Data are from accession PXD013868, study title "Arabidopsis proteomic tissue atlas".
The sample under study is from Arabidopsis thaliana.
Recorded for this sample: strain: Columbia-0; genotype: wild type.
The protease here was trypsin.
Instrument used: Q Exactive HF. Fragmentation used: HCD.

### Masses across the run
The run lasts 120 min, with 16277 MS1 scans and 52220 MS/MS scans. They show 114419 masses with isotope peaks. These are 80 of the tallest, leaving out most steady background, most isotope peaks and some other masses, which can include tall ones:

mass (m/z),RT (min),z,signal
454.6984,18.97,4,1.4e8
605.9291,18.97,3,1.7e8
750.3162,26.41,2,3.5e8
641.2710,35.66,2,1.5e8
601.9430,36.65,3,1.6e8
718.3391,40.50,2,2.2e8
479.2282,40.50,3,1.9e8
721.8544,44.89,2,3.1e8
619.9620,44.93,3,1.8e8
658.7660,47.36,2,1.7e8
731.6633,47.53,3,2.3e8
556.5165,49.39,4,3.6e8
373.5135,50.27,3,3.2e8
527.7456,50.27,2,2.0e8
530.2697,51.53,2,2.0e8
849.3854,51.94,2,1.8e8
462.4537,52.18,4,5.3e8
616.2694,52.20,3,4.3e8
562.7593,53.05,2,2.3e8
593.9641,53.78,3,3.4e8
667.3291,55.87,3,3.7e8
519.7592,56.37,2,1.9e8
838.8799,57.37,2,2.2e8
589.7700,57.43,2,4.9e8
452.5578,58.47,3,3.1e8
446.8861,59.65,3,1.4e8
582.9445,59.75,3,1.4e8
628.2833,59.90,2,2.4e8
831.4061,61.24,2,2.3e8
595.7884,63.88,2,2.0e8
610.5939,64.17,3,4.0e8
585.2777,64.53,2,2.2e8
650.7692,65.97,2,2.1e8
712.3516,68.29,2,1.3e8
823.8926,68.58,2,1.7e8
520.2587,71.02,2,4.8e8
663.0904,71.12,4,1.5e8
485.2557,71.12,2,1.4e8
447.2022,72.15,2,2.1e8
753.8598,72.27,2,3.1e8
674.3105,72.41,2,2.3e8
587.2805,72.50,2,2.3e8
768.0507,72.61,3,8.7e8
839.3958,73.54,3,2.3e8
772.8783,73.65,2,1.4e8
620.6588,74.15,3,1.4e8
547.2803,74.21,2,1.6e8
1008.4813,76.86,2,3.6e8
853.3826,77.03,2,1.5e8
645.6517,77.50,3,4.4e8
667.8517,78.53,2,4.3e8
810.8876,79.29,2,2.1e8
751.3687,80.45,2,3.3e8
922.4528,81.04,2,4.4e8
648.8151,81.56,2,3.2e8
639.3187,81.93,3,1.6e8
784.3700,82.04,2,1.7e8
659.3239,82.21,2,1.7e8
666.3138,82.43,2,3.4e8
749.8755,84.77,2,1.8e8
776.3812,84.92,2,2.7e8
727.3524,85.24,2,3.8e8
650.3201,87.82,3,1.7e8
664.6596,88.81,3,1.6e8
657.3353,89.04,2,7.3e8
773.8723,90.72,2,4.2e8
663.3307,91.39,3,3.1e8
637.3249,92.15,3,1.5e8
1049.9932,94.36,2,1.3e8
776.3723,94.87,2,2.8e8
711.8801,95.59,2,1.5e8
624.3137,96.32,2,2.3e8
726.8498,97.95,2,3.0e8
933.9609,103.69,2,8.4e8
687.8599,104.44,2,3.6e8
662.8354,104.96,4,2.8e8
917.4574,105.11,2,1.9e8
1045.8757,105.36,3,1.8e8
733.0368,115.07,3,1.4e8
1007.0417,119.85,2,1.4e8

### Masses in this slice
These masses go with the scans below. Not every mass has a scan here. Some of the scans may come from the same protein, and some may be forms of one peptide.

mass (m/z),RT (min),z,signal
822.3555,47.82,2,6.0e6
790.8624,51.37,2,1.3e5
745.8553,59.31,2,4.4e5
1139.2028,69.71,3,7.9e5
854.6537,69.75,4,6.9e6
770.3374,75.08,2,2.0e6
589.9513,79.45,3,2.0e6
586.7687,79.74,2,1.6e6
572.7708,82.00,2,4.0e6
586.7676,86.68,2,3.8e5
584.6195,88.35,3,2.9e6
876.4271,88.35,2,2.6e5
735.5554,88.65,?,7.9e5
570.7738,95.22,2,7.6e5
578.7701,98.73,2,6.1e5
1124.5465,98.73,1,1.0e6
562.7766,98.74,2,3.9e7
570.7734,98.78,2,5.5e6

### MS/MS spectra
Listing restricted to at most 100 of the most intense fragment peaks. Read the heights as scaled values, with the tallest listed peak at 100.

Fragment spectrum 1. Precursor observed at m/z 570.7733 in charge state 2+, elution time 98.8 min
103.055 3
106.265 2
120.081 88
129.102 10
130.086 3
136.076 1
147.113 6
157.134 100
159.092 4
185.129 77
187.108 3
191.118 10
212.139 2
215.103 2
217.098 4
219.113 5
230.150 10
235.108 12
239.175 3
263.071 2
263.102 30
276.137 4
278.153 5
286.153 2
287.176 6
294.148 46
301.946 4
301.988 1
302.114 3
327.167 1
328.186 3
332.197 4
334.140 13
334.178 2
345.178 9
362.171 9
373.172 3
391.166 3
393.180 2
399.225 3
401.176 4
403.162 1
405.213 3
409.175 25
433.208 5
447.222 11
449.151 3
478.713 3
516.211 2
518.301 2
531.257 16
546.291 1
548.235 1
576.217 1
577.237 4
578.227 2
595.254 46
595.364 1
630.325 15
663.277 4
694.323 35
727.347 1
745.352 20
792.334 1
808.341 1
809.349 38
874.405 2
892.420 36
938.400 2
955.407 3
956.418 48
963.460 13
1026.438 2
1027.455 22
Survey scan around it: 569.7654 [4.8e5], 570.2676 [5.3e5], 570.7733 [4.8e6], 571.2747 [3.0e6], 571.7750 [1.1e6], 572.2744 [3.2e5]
Labelled peaks: y1 +K 147.11 | y2 +M(+15.99) 294.15 | y3 +D 409.18 | y4 +W 595.25 | y5 +V 694.32 | y6 +D 809.35 | y7 +F 956.42 | y7^2+ 478.71 | y8 +A 1027.46 | b2 +LA 185.13 | b3 +F 332.20 | b4 +D 447.22 | b5 +V 546.29 | y1-18 129.10 | y1-17 130.09 | y2-64 230.15 | y2-18 276.14 | y3-64 345.18 | y3-18 391.17 | y4-64 531.26 | y4-17 578.23 | y5-64 630.33 | y6-64 745.35 | y7-64 892.42 | y7-18 938.40 | y8-64 963.46 | a2 157.13 | a5 518.30 | int DV-28 187.11 | int AF-28 191.12 | int DV 215.10 | int AF 219.11 | int FD-28 235.11 | int DM(+15.99) 263.07 | int FD 263.10 | int VW 286.15 | int WD 302.11 | int AFD 334.14 | int FDV 362.17 | int AFDV 433.21 | int WDM(+15.99) 449.15 | int DVWD 516.21 | imm(F) 120.08 | imm(W) 159.09
Leading candidate: LAFDVWDM(+15.99)K
P(correct): 0.99
Runners-up: none
Source protein: Cytochrome b561 and DOMON domain-containing protein At3g25290 (At3g25290, Q9LSE7)

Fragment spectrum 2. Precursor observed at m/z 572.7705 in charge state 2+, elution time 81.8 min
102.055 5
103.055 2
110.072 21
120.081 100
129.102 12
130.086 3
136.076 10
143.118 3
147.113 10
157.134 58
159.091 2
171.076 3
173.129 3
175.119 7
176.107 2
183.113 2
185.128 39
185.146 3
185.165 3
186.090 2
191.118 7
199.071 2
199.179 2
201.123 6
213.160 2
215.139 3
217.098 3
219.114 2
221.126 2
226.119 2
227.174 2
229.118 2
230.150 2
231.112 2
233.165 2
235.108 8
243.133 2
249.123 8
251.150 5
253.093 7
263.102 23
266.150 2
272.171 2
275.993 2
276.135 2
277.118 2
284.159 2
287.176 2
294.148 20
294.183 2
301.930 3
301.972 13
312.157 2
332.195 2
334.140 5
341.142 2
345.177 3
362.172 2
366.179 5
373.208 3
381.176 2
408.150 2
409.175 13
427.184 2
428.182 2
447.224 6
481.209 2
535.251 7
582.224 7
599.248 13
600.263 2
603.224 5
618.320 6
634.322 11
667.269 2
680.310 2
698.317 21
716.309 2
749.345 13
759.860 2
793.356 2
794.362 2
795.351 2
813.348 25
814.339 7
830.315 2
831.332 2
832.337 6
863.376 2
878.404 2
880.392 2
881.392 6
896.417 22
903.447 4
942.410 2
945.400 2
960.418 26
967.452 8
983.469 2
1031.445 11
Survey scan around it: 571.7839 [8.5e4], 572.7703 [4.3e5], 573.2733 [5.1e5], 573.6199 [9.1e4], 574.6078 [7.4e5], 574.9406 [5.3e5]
Relative to scan 1, the neutral mass is about 3.99 Da heavier. Shared peaks include that scan's b2, b3, b4, y1, y2 and y3. Shifted by that mass: scan 1's y4 to 599.25, y5 to 698.32, y6 to 813.35, y7 to 960.42, y8 to 1031.45.
Labelled peaks: y1 +K 147.11 | y2 +M(+15.99) 294.15 | y3 +D 409.18 | y4 +W(+3.99) 599.25 | y5 +V 698.32 | y6 +D 813.35 | y7 +F 960.42 | y8 +A 1031.45 | b2 +LA 185.13 | b3 +F 332.20 | b4 +D 447.22 | y1-18 129.10 | y1-17 130.09 | y2-64 230.15 | y2-18 276.14 | y2-17 277.12 | y3-64 345.18 | y4-64 535.25 | y4-17 582.22 | y5-64 634.32 | y5-18 680.31 | y6-64 749.35 | y7-64 896.42 | y7-18 942.41 | y8-64 967.45 | a2 157.13 | int AF-28 191.12 | int AF 219.11 | int FD-28 235.11 | int FD 263.10 | int AFD 334.14 | int FDV 362.17 | imm(F) 120.08 | imm(W) 159.09
Leading candidate: LAFDVW(+3.99)DM(+15.99)K
P(correct): 0.90
Runners-up: none
Source protein: Cytochrome b561 and DOMON domain-containing protein At3g25290 (At3g25290, Q9LSE7)

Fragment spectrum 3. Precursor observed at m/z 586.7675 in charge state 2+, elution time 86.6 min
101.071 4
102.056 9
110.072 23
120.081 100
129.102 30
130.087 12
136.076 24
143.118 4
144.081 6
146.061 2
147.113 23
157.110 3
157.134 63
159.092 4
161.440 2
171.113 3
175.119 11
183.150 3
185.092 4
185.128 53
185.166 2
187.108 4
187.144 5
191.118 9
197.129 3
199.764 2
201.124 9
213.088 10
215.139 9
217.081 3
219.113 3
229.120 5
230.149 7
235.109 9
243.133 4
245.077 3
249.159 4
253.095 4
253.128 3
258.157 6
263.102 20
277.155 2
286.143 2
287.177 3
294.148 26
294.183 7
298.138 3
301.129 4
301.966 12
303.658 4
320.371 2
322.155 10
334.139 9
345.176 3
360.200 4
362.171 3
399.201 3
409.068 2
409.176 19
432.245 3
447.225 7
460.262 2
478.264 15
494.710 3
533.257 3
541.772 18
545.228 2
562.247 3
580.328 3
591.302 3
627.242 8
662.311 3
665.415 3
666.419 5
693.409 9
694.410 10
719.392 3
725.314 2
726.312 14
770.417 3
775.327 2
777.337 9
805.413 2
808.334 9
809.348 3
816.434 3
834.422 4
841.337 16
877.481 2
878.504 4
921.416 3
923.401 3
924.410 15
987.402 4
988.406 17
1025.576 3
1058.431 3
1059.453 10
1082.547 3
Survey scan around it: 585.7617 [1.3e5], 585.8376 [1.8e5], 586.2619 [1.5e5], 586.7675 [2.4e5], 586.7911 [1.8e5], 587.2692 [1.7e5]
Compared with scan 1, this peptide measures about 31.99 Da heavier. Shared peaks include that scan's b2, b4, y1, y2 and y3. Shifted by that mass, divided by the ion's charge: that scan's y4 to 627.24, y5 to 726.31, y6 to 841.34, y7 to 988.41, y7^2+ to 494.71.
Labelled peaks: y1 +K 147.11 | y2 +M(+15.99) 294.15 | y3 +D 409.18 | y4 +W(+31.99) 627.24 | y5 +V 726.31 | y6 +D 841.34 | y7 +F 988.41 | y7^2+ 494.71 | y8 +A 1059.45 | b2 +LA 185.13 | b4 +FD 447.23 | y1-18 129.10 | y1-17 130.09 | y2-64 230.15 | y3-64 345.18 | y5-64 662.31 | y6-64 777.34 | y7-64 924.41 | a2 157.13 | int AF-28 191.12 | int AF 219.11 | int FD-28 235.11 | int FD 263.10 | int AFD 334.14 | int FDV 362.17 | imm(F) 120.08 | imm(W) 159.09
Leading candidate: LAFDVW(+31.99)DM(+15.99)K
P(correct): 0.90
Runners-up: none
Source protein: Cytochrome b561 and DOMON domain-containing protein At3g25290 (At3g25290, Q9LSE7)

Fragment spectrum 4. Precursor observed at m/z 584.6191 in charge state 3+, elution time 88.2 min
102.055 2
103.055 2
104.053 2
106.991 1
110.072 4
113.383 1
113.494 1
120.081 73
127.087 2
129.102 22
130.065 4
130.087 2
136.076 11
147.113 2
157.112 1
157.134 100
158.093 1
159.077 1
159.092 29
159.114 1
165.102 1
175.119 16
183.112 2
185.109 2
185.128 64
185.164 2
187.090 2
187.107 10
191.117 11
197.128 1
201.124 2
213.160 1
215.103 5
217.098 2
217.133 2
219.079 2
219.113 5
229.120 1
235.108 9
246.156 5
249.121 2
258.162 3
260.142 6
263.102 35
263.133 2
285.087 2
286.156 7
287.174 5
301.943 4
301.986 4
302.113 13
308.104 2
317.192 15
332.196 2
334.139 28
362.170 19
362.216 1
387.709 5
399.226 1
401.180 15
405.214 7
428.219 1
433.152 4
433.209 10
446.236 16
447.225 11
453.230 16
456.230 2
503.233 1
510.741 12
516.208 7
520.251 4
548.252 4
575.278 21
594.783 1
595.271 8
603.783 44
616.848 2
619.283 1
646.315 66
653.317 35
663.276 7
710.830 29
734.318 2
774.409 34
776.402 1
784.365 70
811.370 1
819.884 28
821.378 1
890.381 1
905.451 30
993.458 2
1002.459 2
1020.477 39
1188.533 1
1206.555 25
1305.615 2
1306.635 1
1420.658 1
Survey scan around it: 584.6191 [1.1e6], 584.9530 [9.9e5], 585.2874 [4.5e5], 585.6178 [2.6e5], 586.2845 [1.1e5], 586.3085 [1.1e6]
Against scan 1, the neutral mass is about 611.30 Da heavier. Recurring here: that scan's b2, b3 and b4. Shifted by that mass: scan 1's y2 to 905.45 (y8 here), y3 to 1020.48 (y9 here), y4 to 1206.56 (y10 here), y5 to 1305.62 (y11 here), y6 to 1420.66 (y12 here).
Labelled peaks: y1 +R 175.12 | y2 +A 246.16 | y3 +A 317.19 | y4 +E 446.24 | y5 +E 575.28 | y6 +A 646.32 | y7 +K 774.41 | y7^2+ 387.71 | y8 +M 905.45 | y8^2+ 453.23 | y9 +D 1020.48 | y9^2+ 510.74 | y10 +W 1206.56 | y10^2+ 603.78 | y11 +V 1305.62 | y11^2+ 653.32 | y12 +D 1420.66 | y12^2+ 710.83 | y13^2+ +F 784.37 | y14^2+ +A 819.88 | b2 +LA 185.13 | b3 +F 332.20 | b4 +D 447.23 | y1-17 158.09 | y9-18 1002.46 | y10-18^2+ 594.78 | y10-17^2+ 595.27 | y14-17^2+ 811.37 | a2 157.13 | int DV-28 187.11 | int AF-28 191.12 | int DV 215.10 | int AF 219.11 | int FD-28 235.11 | int VW-28 258.16 | int MK 260.14 | int FD 263.10 | int VW 286.16 | int WD 302.11 | int AFD 334.14 | int FDV 362.17 | int DVW 401.18 | int WDM 433.15 | int AFDV 433.21 | int DVWD 516.21 | int FDVW 548.25 | imm(E) 102.06 | imm(M) 104.05 | imm(F) 120.08 | imm(W) 159.09
Leading candidate: LAFDVWDMKAEEAAR
P(correct): 0.99
Runners-up: none
Source protein: Cytochrome b561 and DOMON domain-containing protein At3g25290 (At3g25290, Q9LSE7)

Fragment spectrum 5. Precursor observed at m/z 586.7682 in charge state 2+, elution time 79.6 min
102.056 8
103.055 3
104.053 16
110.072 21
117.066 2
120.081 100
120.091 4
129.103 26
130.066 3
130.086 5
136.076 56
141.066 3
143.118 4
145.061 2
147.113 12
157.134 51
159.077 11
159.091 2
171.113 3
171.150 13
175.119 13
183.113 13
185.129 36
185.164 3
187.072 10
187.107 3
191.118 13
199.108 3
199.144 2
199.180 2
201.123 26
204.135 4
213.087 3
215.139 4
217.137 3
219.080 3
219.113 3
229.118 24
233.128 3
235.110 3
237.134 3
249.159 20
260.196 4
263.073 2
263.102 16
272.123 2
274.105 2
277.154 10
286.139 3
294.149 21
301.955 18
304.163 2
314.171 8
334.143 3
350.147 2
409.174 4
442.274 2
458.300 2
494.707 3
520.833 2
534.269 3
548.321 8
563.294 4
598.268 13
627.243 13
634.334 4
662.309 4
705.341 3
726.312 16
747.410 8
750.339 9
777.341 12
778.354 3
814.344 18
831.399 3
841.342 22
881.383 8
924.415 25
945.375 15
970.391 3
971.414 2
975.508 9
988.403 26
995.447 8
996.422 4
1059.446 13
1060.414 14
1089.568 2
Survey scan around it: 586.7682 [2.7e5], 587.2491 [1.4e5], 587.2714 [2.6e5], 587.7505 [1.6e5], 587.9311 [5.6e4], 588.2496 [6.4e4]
Same precursor as scan 3, but 7 min earlier. Shared peaks include scan 3's y2, y3, y4, y5, y6, y7, y7^2+ and y8.
Labelled peaks: y1 +K 147.11 | y2 +M(+15.99) 294.15 | y3 +D 409.17 | y4 +W(+31.99) 627.24 | y5 +V 726.31 | y6 +D 841.34 | y7 +F 988.40 | y7^2+ 494.71 | y8 +A 1059.45 | b2 +LA 185.13 | y1-18 129.10 | y1-17 130.09 | y6-64 777.34 | y7-64 924.42 | y7-18 970.39 | y8-64 995.45 | a2 157.13 | imm(M) 104.05 | imm(F) 120.08 | imm(W) 159.09
Leading candidate: LAFDVW(+31.99)DM(+15.99)K
P(correct): 0.90
Runners-up: none
Source protein: Cytochrome b561 and DOMON domain-containing protein At3g25290 (At3g25290, Q9LSE7)

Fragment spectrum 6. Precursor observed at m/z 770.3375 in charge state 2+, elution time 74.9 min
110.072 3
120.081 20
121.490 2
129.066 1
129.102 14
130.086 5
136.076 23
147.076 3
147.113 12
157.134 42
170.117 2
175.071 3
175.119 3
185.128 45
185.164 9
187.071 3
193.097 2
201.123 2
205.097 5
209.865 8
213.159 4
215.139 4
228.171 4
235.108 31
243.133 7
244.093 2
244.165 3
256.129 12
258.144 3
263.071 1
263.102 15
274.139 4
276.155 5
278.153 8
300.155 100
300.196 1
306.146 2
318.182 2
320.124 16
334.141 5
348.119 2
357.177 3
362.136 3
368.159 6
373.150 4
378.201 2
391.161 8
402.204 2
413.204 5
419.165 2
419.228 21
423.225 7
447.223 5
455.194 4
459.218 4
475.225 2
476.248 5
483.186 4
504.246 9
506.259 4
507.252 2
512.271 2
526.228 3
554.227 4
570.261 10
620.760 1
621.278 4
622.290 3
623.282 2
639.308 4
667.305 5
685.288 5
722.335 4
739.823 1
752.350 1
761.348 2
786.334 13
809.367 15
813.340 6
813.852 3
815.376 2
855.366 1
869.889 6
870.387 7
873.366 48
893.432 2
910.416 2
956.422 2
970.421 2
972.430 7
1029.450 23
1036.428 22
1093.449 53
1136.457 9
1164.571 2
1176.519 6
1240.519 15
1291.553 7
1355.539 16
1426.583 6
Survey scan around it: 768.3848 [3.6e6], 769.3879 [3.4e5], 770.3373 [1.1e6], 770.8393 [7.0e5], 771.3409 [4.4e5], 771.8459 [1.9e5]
Labelled peaks: y1 +K 147.11 | y2 +E 276.16 | y3 +F 423.23 | y4 +M(+15.99) 570.26 | y5 +D 685.29 | y6 +T 786.33 | y7 +S 873.37 | y8 +Y 1036.43 | y9 +G 1093.45 | y10 +F 1240.52 | y10^2+ 620.76 | y11 +D 1355.54 | y12 +A 1426.58 | b2 +LA 185.13 | b3 +D 300.16 | b4 +F 447.22 | b5 +G 504.25 | b6 +Y 667.31 | b9 +STD 970.42 | y1-18 129.10 | y1-17 130.09 | y2-18 258.14 | y4-64 506.26 | y6-64 722.34 | y7-64 809.37 | y8-64 972.43 | y9-64 1029.45 | y10-64 1176.52 | y11-64 1291.55 | a2 157.13 | a4 419.23 | a5 476.25 | int AD 187.07 | int FG 205.10 | int DF-28 235.11 | int DM(+15.99) 263.07 | int DF 263.10 | int DFG 320.12 | int ADF 334.14 | int FGY 368.16 | int ADFG 391.16 | int FGYS 455.19 | int DFGY 483.19 | imm(F) 120.08 | imm(Y) 136.08
Leading candidate: LADFGYSTDM(+15.99)FEK
P(correct): 0.99
Runners-up: none
Source protein: Probable methyltransferase PMT8 (At1g04430, Q940J9)

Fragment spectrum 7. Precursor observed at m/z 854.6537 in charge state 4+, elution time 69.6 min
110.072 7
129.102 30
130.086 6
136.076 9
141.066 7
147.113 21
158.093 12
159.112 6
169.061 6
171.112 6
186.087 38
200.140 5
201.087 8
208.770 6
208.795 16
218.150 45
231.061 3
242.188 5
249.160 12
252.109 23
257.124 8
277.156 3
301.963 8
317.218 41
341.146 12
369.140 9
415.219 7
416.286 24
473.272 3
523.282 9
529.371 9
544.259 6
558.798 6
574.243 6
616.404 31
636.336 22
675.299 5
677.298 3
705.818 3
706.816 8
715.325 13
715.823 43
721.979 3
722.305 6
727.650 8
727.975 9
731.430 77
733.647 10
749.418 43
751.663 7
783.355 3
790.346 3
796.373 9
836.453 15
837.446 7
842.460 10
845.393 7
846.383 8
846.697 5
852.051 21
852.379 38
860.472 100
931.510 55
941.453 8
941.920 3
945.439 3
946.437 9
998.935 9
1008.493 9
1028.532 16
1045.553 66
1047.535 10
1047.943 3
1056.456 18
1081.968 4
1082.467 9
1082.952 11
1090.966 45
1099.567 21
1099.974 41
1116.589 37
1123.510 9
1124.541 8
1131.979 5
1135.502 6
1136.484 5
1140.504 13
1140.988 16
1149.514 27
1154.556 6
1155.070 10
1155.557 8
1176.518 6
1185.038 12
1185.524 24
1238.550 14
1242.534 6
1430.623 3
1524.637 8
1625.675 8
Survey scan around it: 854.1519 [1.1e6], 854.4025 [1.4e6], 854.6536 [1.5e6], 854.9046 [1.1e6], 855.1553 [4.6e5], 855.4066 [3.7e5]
Labelled peaks: y1 +K 147.11 | y2 +A 218.15 | y3 +V 317.22 | y3^2+ 159.11 | y4 +V 416.29 | y5 +L 529.37 | y6 +S 616.40 | y7 +D 731.43 | y8 +E 860.47 | y9 +A 931.51 | y10 +N 1045.55 | y10^2+ 523.28 | y11 +A 1116.59 | y11^2+ 558.80 | b2 +KL 242.19 | b5 +GSS 473.27 | b6 +Y 636.34 | b7 +L 749.42 | b8 +S 836.45 | b10 +GD 1008.49 | b11 +D 1123.51 | b12 +D 1238.55 | b15 +NGD 1524.64 | b16 +T 1625.68 | b19^2+ +KQD 998.94 | b20^2+ +D 1056.46 | b21^2+ +S 1099.97 | b21^3+ 733.65 | b22^2+ +V 1149.51 | b23^2+ +A 1185.04 | b23^3+ 790.35 | b25^3+ +NA 852.05 | y1-18 129.10 | y1-17 130.09 | y2-18 200.14 | y8-18 842.46 | y10-17 1028.53 | y11-17 1099.57 | b20-17^2+ 1047.94 | b21-18^2+ 1090.97 | b22-18^2+ 1140.50 | b22-17^2+ 1140.99 | b23-17^2+ 1176.52 | int AN-28 158.09 | int LG 171.11 | int AN 186.09 | int AE 201.09 | int DD 231.06 | int YL-28 249.16 | int ANA 257.12 | int YL 277.16 | int DSLV 415.22 | imm(Y) 136.08 | b25^3+ isotope 852.38
Leading candidate: KLGSSYLSGDDDNGDTKQDDSVANAEDSLVVAK selected as M+2
P(correct): 0.99
Runners-up: none
Source protein: Probable methyltransferase PMT8 (At1g04430, Q940J9)

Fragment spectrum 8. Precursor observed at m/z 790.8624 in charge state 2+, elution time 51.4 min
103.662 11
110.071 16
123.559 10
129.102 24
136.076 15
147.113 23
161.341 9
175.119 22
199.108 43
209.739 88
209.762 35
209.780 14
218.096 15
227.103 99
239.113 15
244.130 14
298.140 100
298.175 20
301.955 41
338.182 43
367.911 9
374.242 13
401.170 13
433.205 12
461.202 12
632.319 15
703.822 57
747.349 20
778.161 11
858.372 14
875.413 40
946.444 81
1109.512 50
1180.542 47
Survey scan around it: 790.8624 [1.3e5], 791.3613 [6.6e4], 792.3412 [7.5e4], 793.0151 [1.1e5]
Labelled peaks: y1 +K 147.11 | y3 +NL 374.24 | y5 +EE 632.32 | y6 +D 747.35 | y7 +Q 875.41 | y8 +A 946.44 | y9 +Y 1109.51 | y10 +A 1180.54 | y12^2+ +PE 703.82 | b4 401.17 | y1-18 129.10 | y7-17 858.37 | a3 244.13 | int PEA 298.14 | int PEAY 461.20 | imm(Y) 136.08
Leading candidate: SSPEAYAQDEENLK
P(correct): 0.99
Runners-up: none
Source protein: Probable methyltransferase PMT8 (At1g04430, Q940J9)

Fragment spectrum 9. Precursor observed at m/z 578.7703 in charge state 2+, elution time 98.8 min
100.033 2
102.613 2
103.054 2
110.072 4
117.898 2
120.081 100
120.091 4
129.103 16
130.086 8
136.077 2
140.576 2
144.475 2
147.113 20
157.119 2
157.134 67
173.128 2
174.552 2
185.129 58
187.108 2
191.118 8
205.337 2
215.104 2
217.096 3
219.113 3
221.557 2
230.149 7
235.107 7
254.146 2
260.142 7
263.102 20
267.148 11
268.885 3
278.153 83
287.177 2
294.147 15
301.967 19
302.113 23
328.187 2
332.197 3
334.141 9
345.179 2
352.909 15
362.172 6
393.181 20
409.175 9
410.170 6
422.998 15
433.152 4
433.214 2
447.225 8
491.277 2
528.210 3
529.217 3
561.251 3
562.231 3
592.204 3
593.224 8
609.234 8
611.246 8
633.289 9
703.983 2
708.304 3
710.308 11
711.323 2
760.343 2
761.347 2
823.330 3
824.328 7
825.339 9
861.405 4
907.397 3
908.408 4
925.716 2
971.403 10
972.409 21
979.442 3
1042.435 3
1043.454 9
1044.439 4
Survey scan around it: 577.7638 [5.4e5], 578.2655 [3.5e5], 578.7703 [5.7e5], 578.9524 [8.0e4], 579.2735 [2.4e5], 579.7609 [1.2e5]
Relative to scan 3, this peptide measures about 15.99 Da lighter. Shared peaks include that scan's b2, b4 and y1. Moved by the same mass: scan 3's y2 to 278.15, y3 to 393.18, y4 to 611.25, y5 to 710.31, y6 to 825.34.
Labelled peaks: y1 +K 147.11 | y2 +M 278.15 | y3 +D 393.18 | y4 +W(+31.99) 611.25 | y5 +V 710.31 | y6 +D 825.34 | y7 +F 972.41 | y8 +A 1043.45 | b2 +LA 185.13 | b3 +F 332.20 | b4 +D 447.23 | y1-18 129.10 | y1-17 130.09 | y2-18 260.14 | a2 157.13 | int DV-28 187.11 | int AF-28 191.12 | int DV 215.10 | int AF 219.11 | int FD-28 235.11 | int FD 263.10 | int AFD 334.14 | int FDV 362.17 | imm(F) 120.08
Leading candidate: LAFDVW(+31.99)DMK
P(correct): 0.90
Runners-up: none
Source protein: Cytochrome b561 and DOMON domain-containing protein At3g25290 (At3g25290, Q9LSE7)

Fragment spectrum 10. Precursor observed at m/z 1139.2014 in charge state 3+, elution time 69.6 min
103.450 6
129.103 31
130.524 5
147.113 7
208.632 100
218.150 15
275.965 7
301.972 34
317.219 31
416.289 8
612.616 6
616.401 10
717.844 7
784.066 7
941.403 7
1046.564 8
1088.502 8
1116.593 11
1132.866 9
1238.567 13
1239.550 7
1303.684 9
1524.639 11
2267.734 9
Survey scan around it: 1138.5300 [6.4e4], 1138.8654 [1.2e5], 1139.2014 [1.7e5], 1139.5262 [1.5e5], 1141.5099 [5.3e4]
Labelled peaks: y1 +K 147.11 | y2 +A 218.15 | y3 +V 317.22 | y4 +V 416.29 | y6 +SL 616.40 | y11 1116.59 | y21^2+ 1088.50 | b12 1238.57 | b15 +NGD 1524.64 | y1-18 129.10 | parent-17^3+ 1132.87
Leading candidate: KLGSSYLSGDDDNGDTKQDDSVANAEDSLVVAK selected as M+2
P(correct): 0.80
Runners-up: KLGSSYLSGDDDN(+0.98)GDTKQDDSVANAEDSLVVAK selected as M+1 - 0.05
Either deamidation, or the instrument picked a heavier isotope.
Source protein: Probable methyltransferase PMT8 (At1g04430, Q940J9)

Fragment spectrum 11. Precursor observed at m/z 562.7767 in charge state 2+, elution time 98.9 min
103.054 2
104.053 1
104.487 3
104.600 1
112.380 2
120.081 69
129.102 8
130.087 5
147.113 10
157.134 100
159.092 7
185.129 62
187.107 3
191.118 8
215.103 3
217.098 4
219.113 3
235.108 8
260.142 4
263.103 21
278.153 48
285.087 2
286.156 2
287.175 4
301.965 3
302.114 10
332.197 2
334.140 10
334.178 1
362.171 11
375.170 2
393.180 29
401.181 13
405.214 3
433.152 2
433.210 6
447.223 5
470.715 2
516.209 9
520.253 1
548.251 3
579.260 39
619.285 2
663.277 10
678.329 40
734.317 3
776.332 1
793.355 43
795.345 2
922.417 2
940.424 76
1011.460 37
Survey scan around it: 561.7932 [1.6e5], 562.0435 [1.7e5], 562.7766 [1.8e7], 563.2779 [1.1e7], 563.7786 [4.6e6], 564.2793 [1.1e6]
Relative to scan 1, this peptide measures about 15.99 Da lighter. Recurring here: scan 1's b2, b3, b4 and y1. Shifted by that mass: that scan's y2 to 278.15, y3 to 393.18, y4 to 579.26, y5 to 678.33, y6 to 793.36.
Labelled peaks: y1 +K 147.11 | y2 +M 278.15 | y3 +D 393.18 | y4 +W 579.26 | y5 +V 678.33 | y6 +D 793.36 | y7 +F 940.42 | y7^2+ 470.72 | y8 +A 1011.46 | b2 +LA 185.13 | b3 +F 332.20 | b4 +D 447.22 | y1-18 129.10 | y1-17 130.09 | y2-18 260.14 | y3-18 375.17 | y6-17 776.33 | y7-18 922.42 | a2 157.13 | int DV-28 187.11 | int AF-28 191.12 | int DV 215.10 | int AF 219.11 | int FD-28 235.11 | int FD 263.10 | int VW 286.16 | int WD 302.11 | int AFD 334.14 | int FDV 362.17 | int DVW 401.18 | int WDM 433.15 | int AFDV 433.21 | int DVWD 516.21 | int FDVW 548.25 | imm(M) 104.05 | imm(F) 120.08 | imm(W) 159.09
Leading candidate: LAFDVWDMK
P(correct): 0.99
Runners-up: none
Source protein: Cytochrome b561 and DOMON domain-containing protein At3g25290 (At3g25290, Q9LSE7)

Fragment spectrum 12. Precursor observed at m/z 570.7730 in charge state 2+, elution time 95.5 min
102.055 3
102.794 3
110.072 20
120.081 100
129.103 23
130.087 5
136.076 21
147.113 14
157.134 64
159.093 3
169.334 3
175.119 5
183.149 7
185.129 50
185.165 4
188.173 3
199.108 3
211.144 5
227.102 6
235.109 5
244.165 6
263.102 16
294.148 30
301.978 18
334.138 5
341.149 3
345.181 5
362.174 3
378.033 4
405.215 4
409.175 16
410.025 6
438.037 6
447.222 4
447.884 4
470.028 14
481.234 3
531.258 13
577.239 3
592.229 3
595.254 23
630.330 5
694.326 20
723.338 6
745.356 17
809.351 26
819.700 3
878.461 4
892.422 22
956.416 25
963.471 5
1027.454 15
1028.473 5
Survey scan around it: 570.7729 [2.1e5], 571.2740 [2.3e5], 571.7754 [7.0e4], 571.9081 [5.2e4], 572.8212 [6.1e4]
The same precursor as scan 1, but 3 min earlier. The peaks in common include scan 1's y1, y2, y3, y4, y5, y6, y7 and y8.
Labelled peaks: y1 +K 147.11 | y2 +M(+15.99) 294.15 | y3 +D 409.18 | y4 +W 595.25 | y5 +V 694.33 | y6 +D 809.35 | y7 +F 956.42 | y8 +A 1027.45 | b2 +LA 185.13 | b4 +FD 447.22 | y1-18 129.10 | y1-17 130.09 | y4-64 531.26 | y4-18 577.24 | y6-64 745.36 | y7-64 892.42 | a2 157.13 | int FD-28 235.11 | int FD 263.10 | int AFD 334.14 | int FDV 362.17 | imm(F) 120.08 | imm(W) 159.09
Leading candidate: LAFDVWDM(+15.99)K
P(correct): 0.99
Runners-up: none
Source protein: Cytochrome b561 and DOMON domain-containing protein At3g25290 (At3g25290, Q9LSE7)

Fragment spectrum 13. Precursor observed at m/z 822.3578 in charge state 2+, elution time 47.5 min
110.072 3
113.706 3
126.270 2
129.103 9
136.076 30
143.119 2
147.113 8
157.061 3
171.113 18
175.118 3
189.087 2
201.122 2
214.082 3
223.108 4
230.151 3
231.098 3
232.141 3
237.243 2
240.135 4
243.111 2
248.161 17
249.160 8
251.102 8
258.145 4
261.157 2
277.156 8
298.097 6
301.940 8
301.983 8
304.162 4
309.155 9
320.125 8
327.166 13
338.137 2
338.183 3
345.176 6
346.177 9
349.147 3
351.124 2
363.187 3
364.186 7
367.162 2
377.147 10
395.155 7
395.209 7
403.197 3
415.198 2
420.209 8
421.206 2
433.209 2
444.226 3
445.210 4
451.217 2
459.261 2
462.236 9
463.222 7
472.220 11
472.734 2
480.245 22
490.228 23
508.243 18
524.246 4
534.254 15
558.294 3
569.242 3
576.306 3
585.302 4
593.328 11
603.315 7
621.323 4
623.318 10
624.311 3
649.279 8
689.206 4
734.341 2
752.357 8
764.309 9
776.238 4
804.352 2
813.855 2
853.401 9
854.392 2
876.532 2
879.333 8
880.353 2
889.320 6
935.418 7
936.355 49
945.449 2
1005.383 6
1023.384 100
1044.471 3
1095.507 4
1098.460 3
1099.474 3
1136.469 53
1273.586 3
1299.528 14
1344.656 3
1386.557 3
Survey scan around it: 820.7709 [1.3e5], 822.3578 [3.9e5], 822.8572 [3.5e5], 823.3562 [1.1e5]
Labelled peaks: y1 +K 147.11 | y2 +T 248.16 | y3 +D 363.19 | y4 +G 420.21 | y5 +N 534.25 | y6 +D 649.28 | y7 +D 764.31 | y8 +D 879.33 | y9 +G 936.36 | y10 +S 1023.38 | y11 +L 1136.47 | y12 +Y 1299.53 | y13 +S 1386.56 | b2 +LG 171.11 | b3 +S 258.15 | b4 +S 345.18 | b5 +Y 508.24 | b6 +L 621.32 | y1-18 129.10 | y10-18 1005.38 | b3-18 240.14 | b4-18 327.17 | b5-18 490.23 | b6-18 603.32 | a2 143.12 | a3 230.15 | a5 480.25 | a6 593.33 | int LS 201.12 | int SY-28 223.11 | int YL-28 249.16 | int SY 251.10 | int YL 277.16 | int SSY-18 320.13 | int SSY 338.14 | int SYL-18 346.18 | int SYL 364.19 | int GSSY 395.16 | int YLSG 421.21 | int SSYL 451.22 | imm(Y) 136.08
Leading candidate: LGSSYLSGDDDNGDTK
P(correct): 0.99
Runners-up: none
Source protein: Probable methyltransferase PMT8 (At1g04430, Q940J9)

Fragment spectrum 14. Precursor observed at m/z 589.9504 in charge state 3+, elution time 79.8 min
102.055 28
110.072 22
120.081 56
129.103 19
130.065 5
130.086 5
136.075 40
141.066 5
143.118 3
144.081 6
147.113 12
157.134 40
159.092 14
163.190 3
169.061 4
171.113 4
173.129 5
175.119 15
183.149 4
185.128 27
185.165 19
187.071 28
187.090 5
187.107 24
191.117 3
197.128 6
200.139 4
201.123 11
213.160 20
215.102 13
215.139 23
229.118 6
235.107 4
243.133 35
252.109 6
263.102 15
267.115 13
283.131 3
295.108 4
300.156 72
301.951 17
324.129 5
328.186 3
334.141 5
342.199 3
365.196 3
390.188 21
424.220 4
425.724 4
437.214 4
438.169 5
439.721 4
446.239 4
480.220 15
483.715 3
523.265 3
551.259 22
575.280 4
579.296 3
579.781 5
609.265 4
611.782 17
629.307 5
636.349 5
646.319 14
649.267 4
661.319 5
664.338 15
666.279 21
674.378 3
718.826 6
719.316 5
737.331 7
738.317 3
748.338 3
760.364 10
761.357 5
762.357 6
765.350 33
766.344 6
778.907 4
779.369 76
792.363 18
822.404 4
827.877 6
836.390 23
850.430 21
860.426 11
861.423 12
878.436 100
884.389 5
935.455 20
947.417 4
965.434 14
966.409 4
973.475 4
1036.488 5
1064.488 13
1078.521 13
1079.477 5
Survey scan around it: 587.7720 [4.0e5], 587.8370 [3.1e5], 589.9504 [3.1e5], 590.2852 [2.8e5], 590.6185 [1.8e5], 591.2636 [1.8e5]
Compared with scan 4, this peptide measures about 15.99 Da heavier. Recurring here: scan 4's b2, y1, y4, y5 and y6. Shifted by that mass, divided by the ion's charge: scan 4's y9 to 1036.49, y10^2+ to 611.78, y11^2+ to 661.32, y12^2+ to 718.83, y13^2+ to 792.36.
Labelled peaks: y1 +R 175.12 | y4 +EAA 446.24 | y5 +E 575.28 | y6 +A 646.32 | y9 +DM(+15.99)K 1036.49 | y10^2+ +W 611.78 | y11^2+ +V 661.32 | y12^2+ +D 718.83 | y13^2+ +F 792.36 | y14^2+ +A 827.88 | b2 +LA 185.13 | y10-64^2+ 579.78 | y13-64^2+ 760.36 | a2 157.13 | imm(E) 102.06 | imm(F) 120.08 | imm(W) 159.09
Leading candidate: LAFDVWDM(+15.99)KAEEAAR
P(correct): 0.99
Runners-up: none
Source protein: Cytochrome b561 and DOMON domain-containing protein At3g25290 (At3g25290, Q9LSE7)

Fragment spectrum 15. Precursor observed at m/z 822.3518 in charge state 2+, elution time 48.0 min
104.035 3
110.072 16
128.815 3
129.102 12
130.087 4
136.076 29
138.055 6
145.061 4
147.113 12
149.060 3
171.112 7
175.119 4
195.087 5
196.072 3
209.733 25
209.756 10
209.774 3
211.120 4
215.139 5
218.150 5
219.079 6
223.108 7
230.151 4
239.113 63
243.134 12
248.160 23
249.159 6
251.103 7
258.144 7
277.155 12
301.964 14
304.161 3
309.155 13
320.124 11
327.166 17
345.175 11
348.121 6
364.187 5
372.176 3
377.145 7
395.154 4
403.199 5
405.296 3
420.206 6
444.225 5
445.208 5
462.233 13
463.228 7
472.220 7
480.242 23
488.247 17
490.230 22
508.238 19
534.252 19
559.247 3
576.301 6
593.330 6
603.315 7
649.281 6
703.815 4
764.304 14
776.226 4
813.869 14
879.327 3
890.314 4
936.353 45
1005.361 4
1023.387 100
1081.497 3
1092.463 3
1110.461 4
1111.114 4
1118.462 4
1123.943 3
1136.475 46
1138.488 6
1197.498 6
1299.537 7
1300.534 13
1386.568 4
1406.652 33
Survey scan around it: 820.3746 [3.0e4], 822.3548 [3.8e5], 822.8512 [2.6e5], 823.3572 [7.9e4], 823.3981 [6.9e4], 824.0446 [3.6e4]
The same precursor as scan 13. Shared peaks include that scan's y6, y7, y8, y9, y10, y11, y12 and y13.
Labelled peaks: y1 +K 147.11 | y2 +T 248.16 | y4 +GD 420.21 | y5 +N 534.25 | y6 +D 649.28 | y7 +D 764.30 | y8 +D 879.33 | y9 +G 936.35 | y10 +S 1023.39 | y11 +L 1136.48 | y12 +Y 1299.54 | y13 +S 1386.57 | b2 +LG 171.11 | b3 +S 258.14 | b4 +S 345.18 | b5 +Y 508.24 | b11 1110.46 | y1-18 129.10 | y1-17 130.09 | y10-18 1005.36 | y11-18 1118.46 | b4-18 327.17 | b5-18 490.23 | b6-18 603.32 | b11-18 1092.46 | a3 230.15 | a5 480.24 | int GS 145.06 | int SY-28 223.11 | int YL-28 249.16 | int SY 251.10 | int YL 277.16 | int SYL 364.19 | int GSSY 395.15 | imm(Y) 136.08
Leading candidate: LGSSYLSGDDDNGDTK
P(correct): 0.99
Runners-up: none
Source protein: Probable methyltransferase PMT8 (At1g04430, Q940J9)

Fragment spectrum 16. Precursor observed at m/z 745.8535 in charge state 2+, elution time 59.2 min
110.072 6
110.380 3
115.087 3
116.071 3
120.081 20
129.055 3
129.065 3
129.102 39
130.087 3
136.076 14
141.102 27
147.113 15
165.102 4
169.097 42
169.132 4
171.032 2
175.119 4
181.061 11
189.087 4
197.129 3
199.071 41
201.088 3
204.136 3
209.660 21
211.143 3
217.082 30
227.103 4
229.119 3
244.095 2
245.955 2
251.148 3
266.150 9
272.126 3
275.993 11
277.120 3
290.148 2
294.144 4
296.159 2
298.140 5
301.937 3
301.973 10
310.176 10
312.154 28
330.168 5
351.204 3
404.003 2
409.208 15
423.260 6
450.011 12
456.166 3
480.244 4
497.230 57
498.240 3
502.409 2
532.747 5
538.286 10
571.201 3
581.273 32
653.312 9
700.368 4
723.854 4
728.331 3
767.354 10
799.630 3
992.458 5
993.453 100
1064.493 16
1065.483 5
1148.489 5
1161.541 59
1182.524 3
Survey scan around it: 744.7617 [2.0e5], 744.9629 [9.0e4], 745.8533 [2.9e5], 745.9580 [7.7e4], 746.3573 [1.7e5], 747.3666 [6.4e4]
Labelled peaks: y1 +K 147.11 | y2 +Y 310.18 | y3 +L 423.26 | y8 993.45 | y8^2+ 497.23 | y9 +A 1064.49 | y9^2+ 532.75 | y10 +P 1161.54 | y10^2+ 581.27 | b2 +ES 217.08 | b3 +L 330.17 | y1-18 129.10 | y1-17 130.09 | b2-18 199.07 | b3-18 312.15 | b4-18 409.21 | b5-18 480.24 | a2 189.09 | int PA-28 141.10 | int PA 169.10 | int LP 211.14 | int PAP 266.15 | int PDNN(+0.98)E 571.20 | imm(Y) 136.08
Leading candidate: ESLPAPDNN(+0.98)ELYK
P(correct): 0.50
Runners-up: ESLPAPDN(+0.98)NELYK - 0.45
The doubt is over which residue is modified.
Source protein: glucan endo-1,3-beta-D-glucosidase (Q8LB06)

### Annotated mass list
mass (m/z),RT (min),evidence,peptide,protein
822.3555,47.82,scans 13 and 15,LGSSYLSGDDDNGDTK,At1g04430
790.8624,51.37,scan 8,SSPEAYAQDEENLK,At1g04430
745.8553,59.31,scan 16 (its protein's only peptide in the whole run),ESLPAPDNN(+0.98)ELYK (site uncertain),"glucan endo-1,3-beta-D-glucosidase (Q8LB06) (rests on one peptide)"
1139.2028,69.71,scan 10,KLGSSYLSGDDDNGDTKQDDSVANAEDSLVVAK selected as M+2 (uncertain),At1g04430
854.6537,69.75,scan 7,KLGSSYLSGDDDNGDTKQDDSVANAEDSLVVAK selected as M+2,At1g04430
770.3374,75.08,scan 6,LADFGYSTDM(+15.99)FEK,At1g04430
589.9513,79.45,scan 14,LAFDVWDM(+15.99)KAEEAAR,At3g25290
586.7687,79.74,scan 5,LAFDVW(+31.99)DM(+15.99)K,At3g25290
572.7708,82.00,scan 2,LAFDVW(+3.99)DM(+15.99)K,At3g25290
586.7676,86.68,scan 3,LAFDVW(+31.99)DM(+15.99)K,At3g25290
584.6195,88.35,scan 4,LAFDVWDMKAEEAAR,At3g25290
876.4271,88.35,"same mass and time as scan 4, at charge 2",LAFDVWDMKAEEAAR,At3g25290
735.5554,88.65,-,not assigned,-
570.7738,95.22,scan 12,LAFDVWDM(+15.99)K,At3g25290
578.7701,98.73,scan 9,LAFDVW(+31.99)DMK,At3g25290
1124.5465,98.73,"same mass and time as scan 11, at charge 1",LAFDVWDMK,At3g25290
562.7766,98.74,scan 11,LAFDVWDMK,At3g25290
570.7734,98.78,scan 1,LAFDVWDM(+15.99)K,At3g25290

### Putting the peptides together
- Scans 1, 2, 3, 4, 5, 9, 11, 12 and 14: 2 peptides of Cytochrome b561 and DOMON domain-containing protein At3g25290 (At3g25290, Q9LSE7). These scans cover residues 124-138 of its 393 residues.
- Scans 6, 7, 8, 10, 13 and 15: 4 peptides of Probable methyltransferase PMT8 (At1g04430, Q940J9). These scans cover residues 50-82, 316-329 and 423-435 of its 623 residues.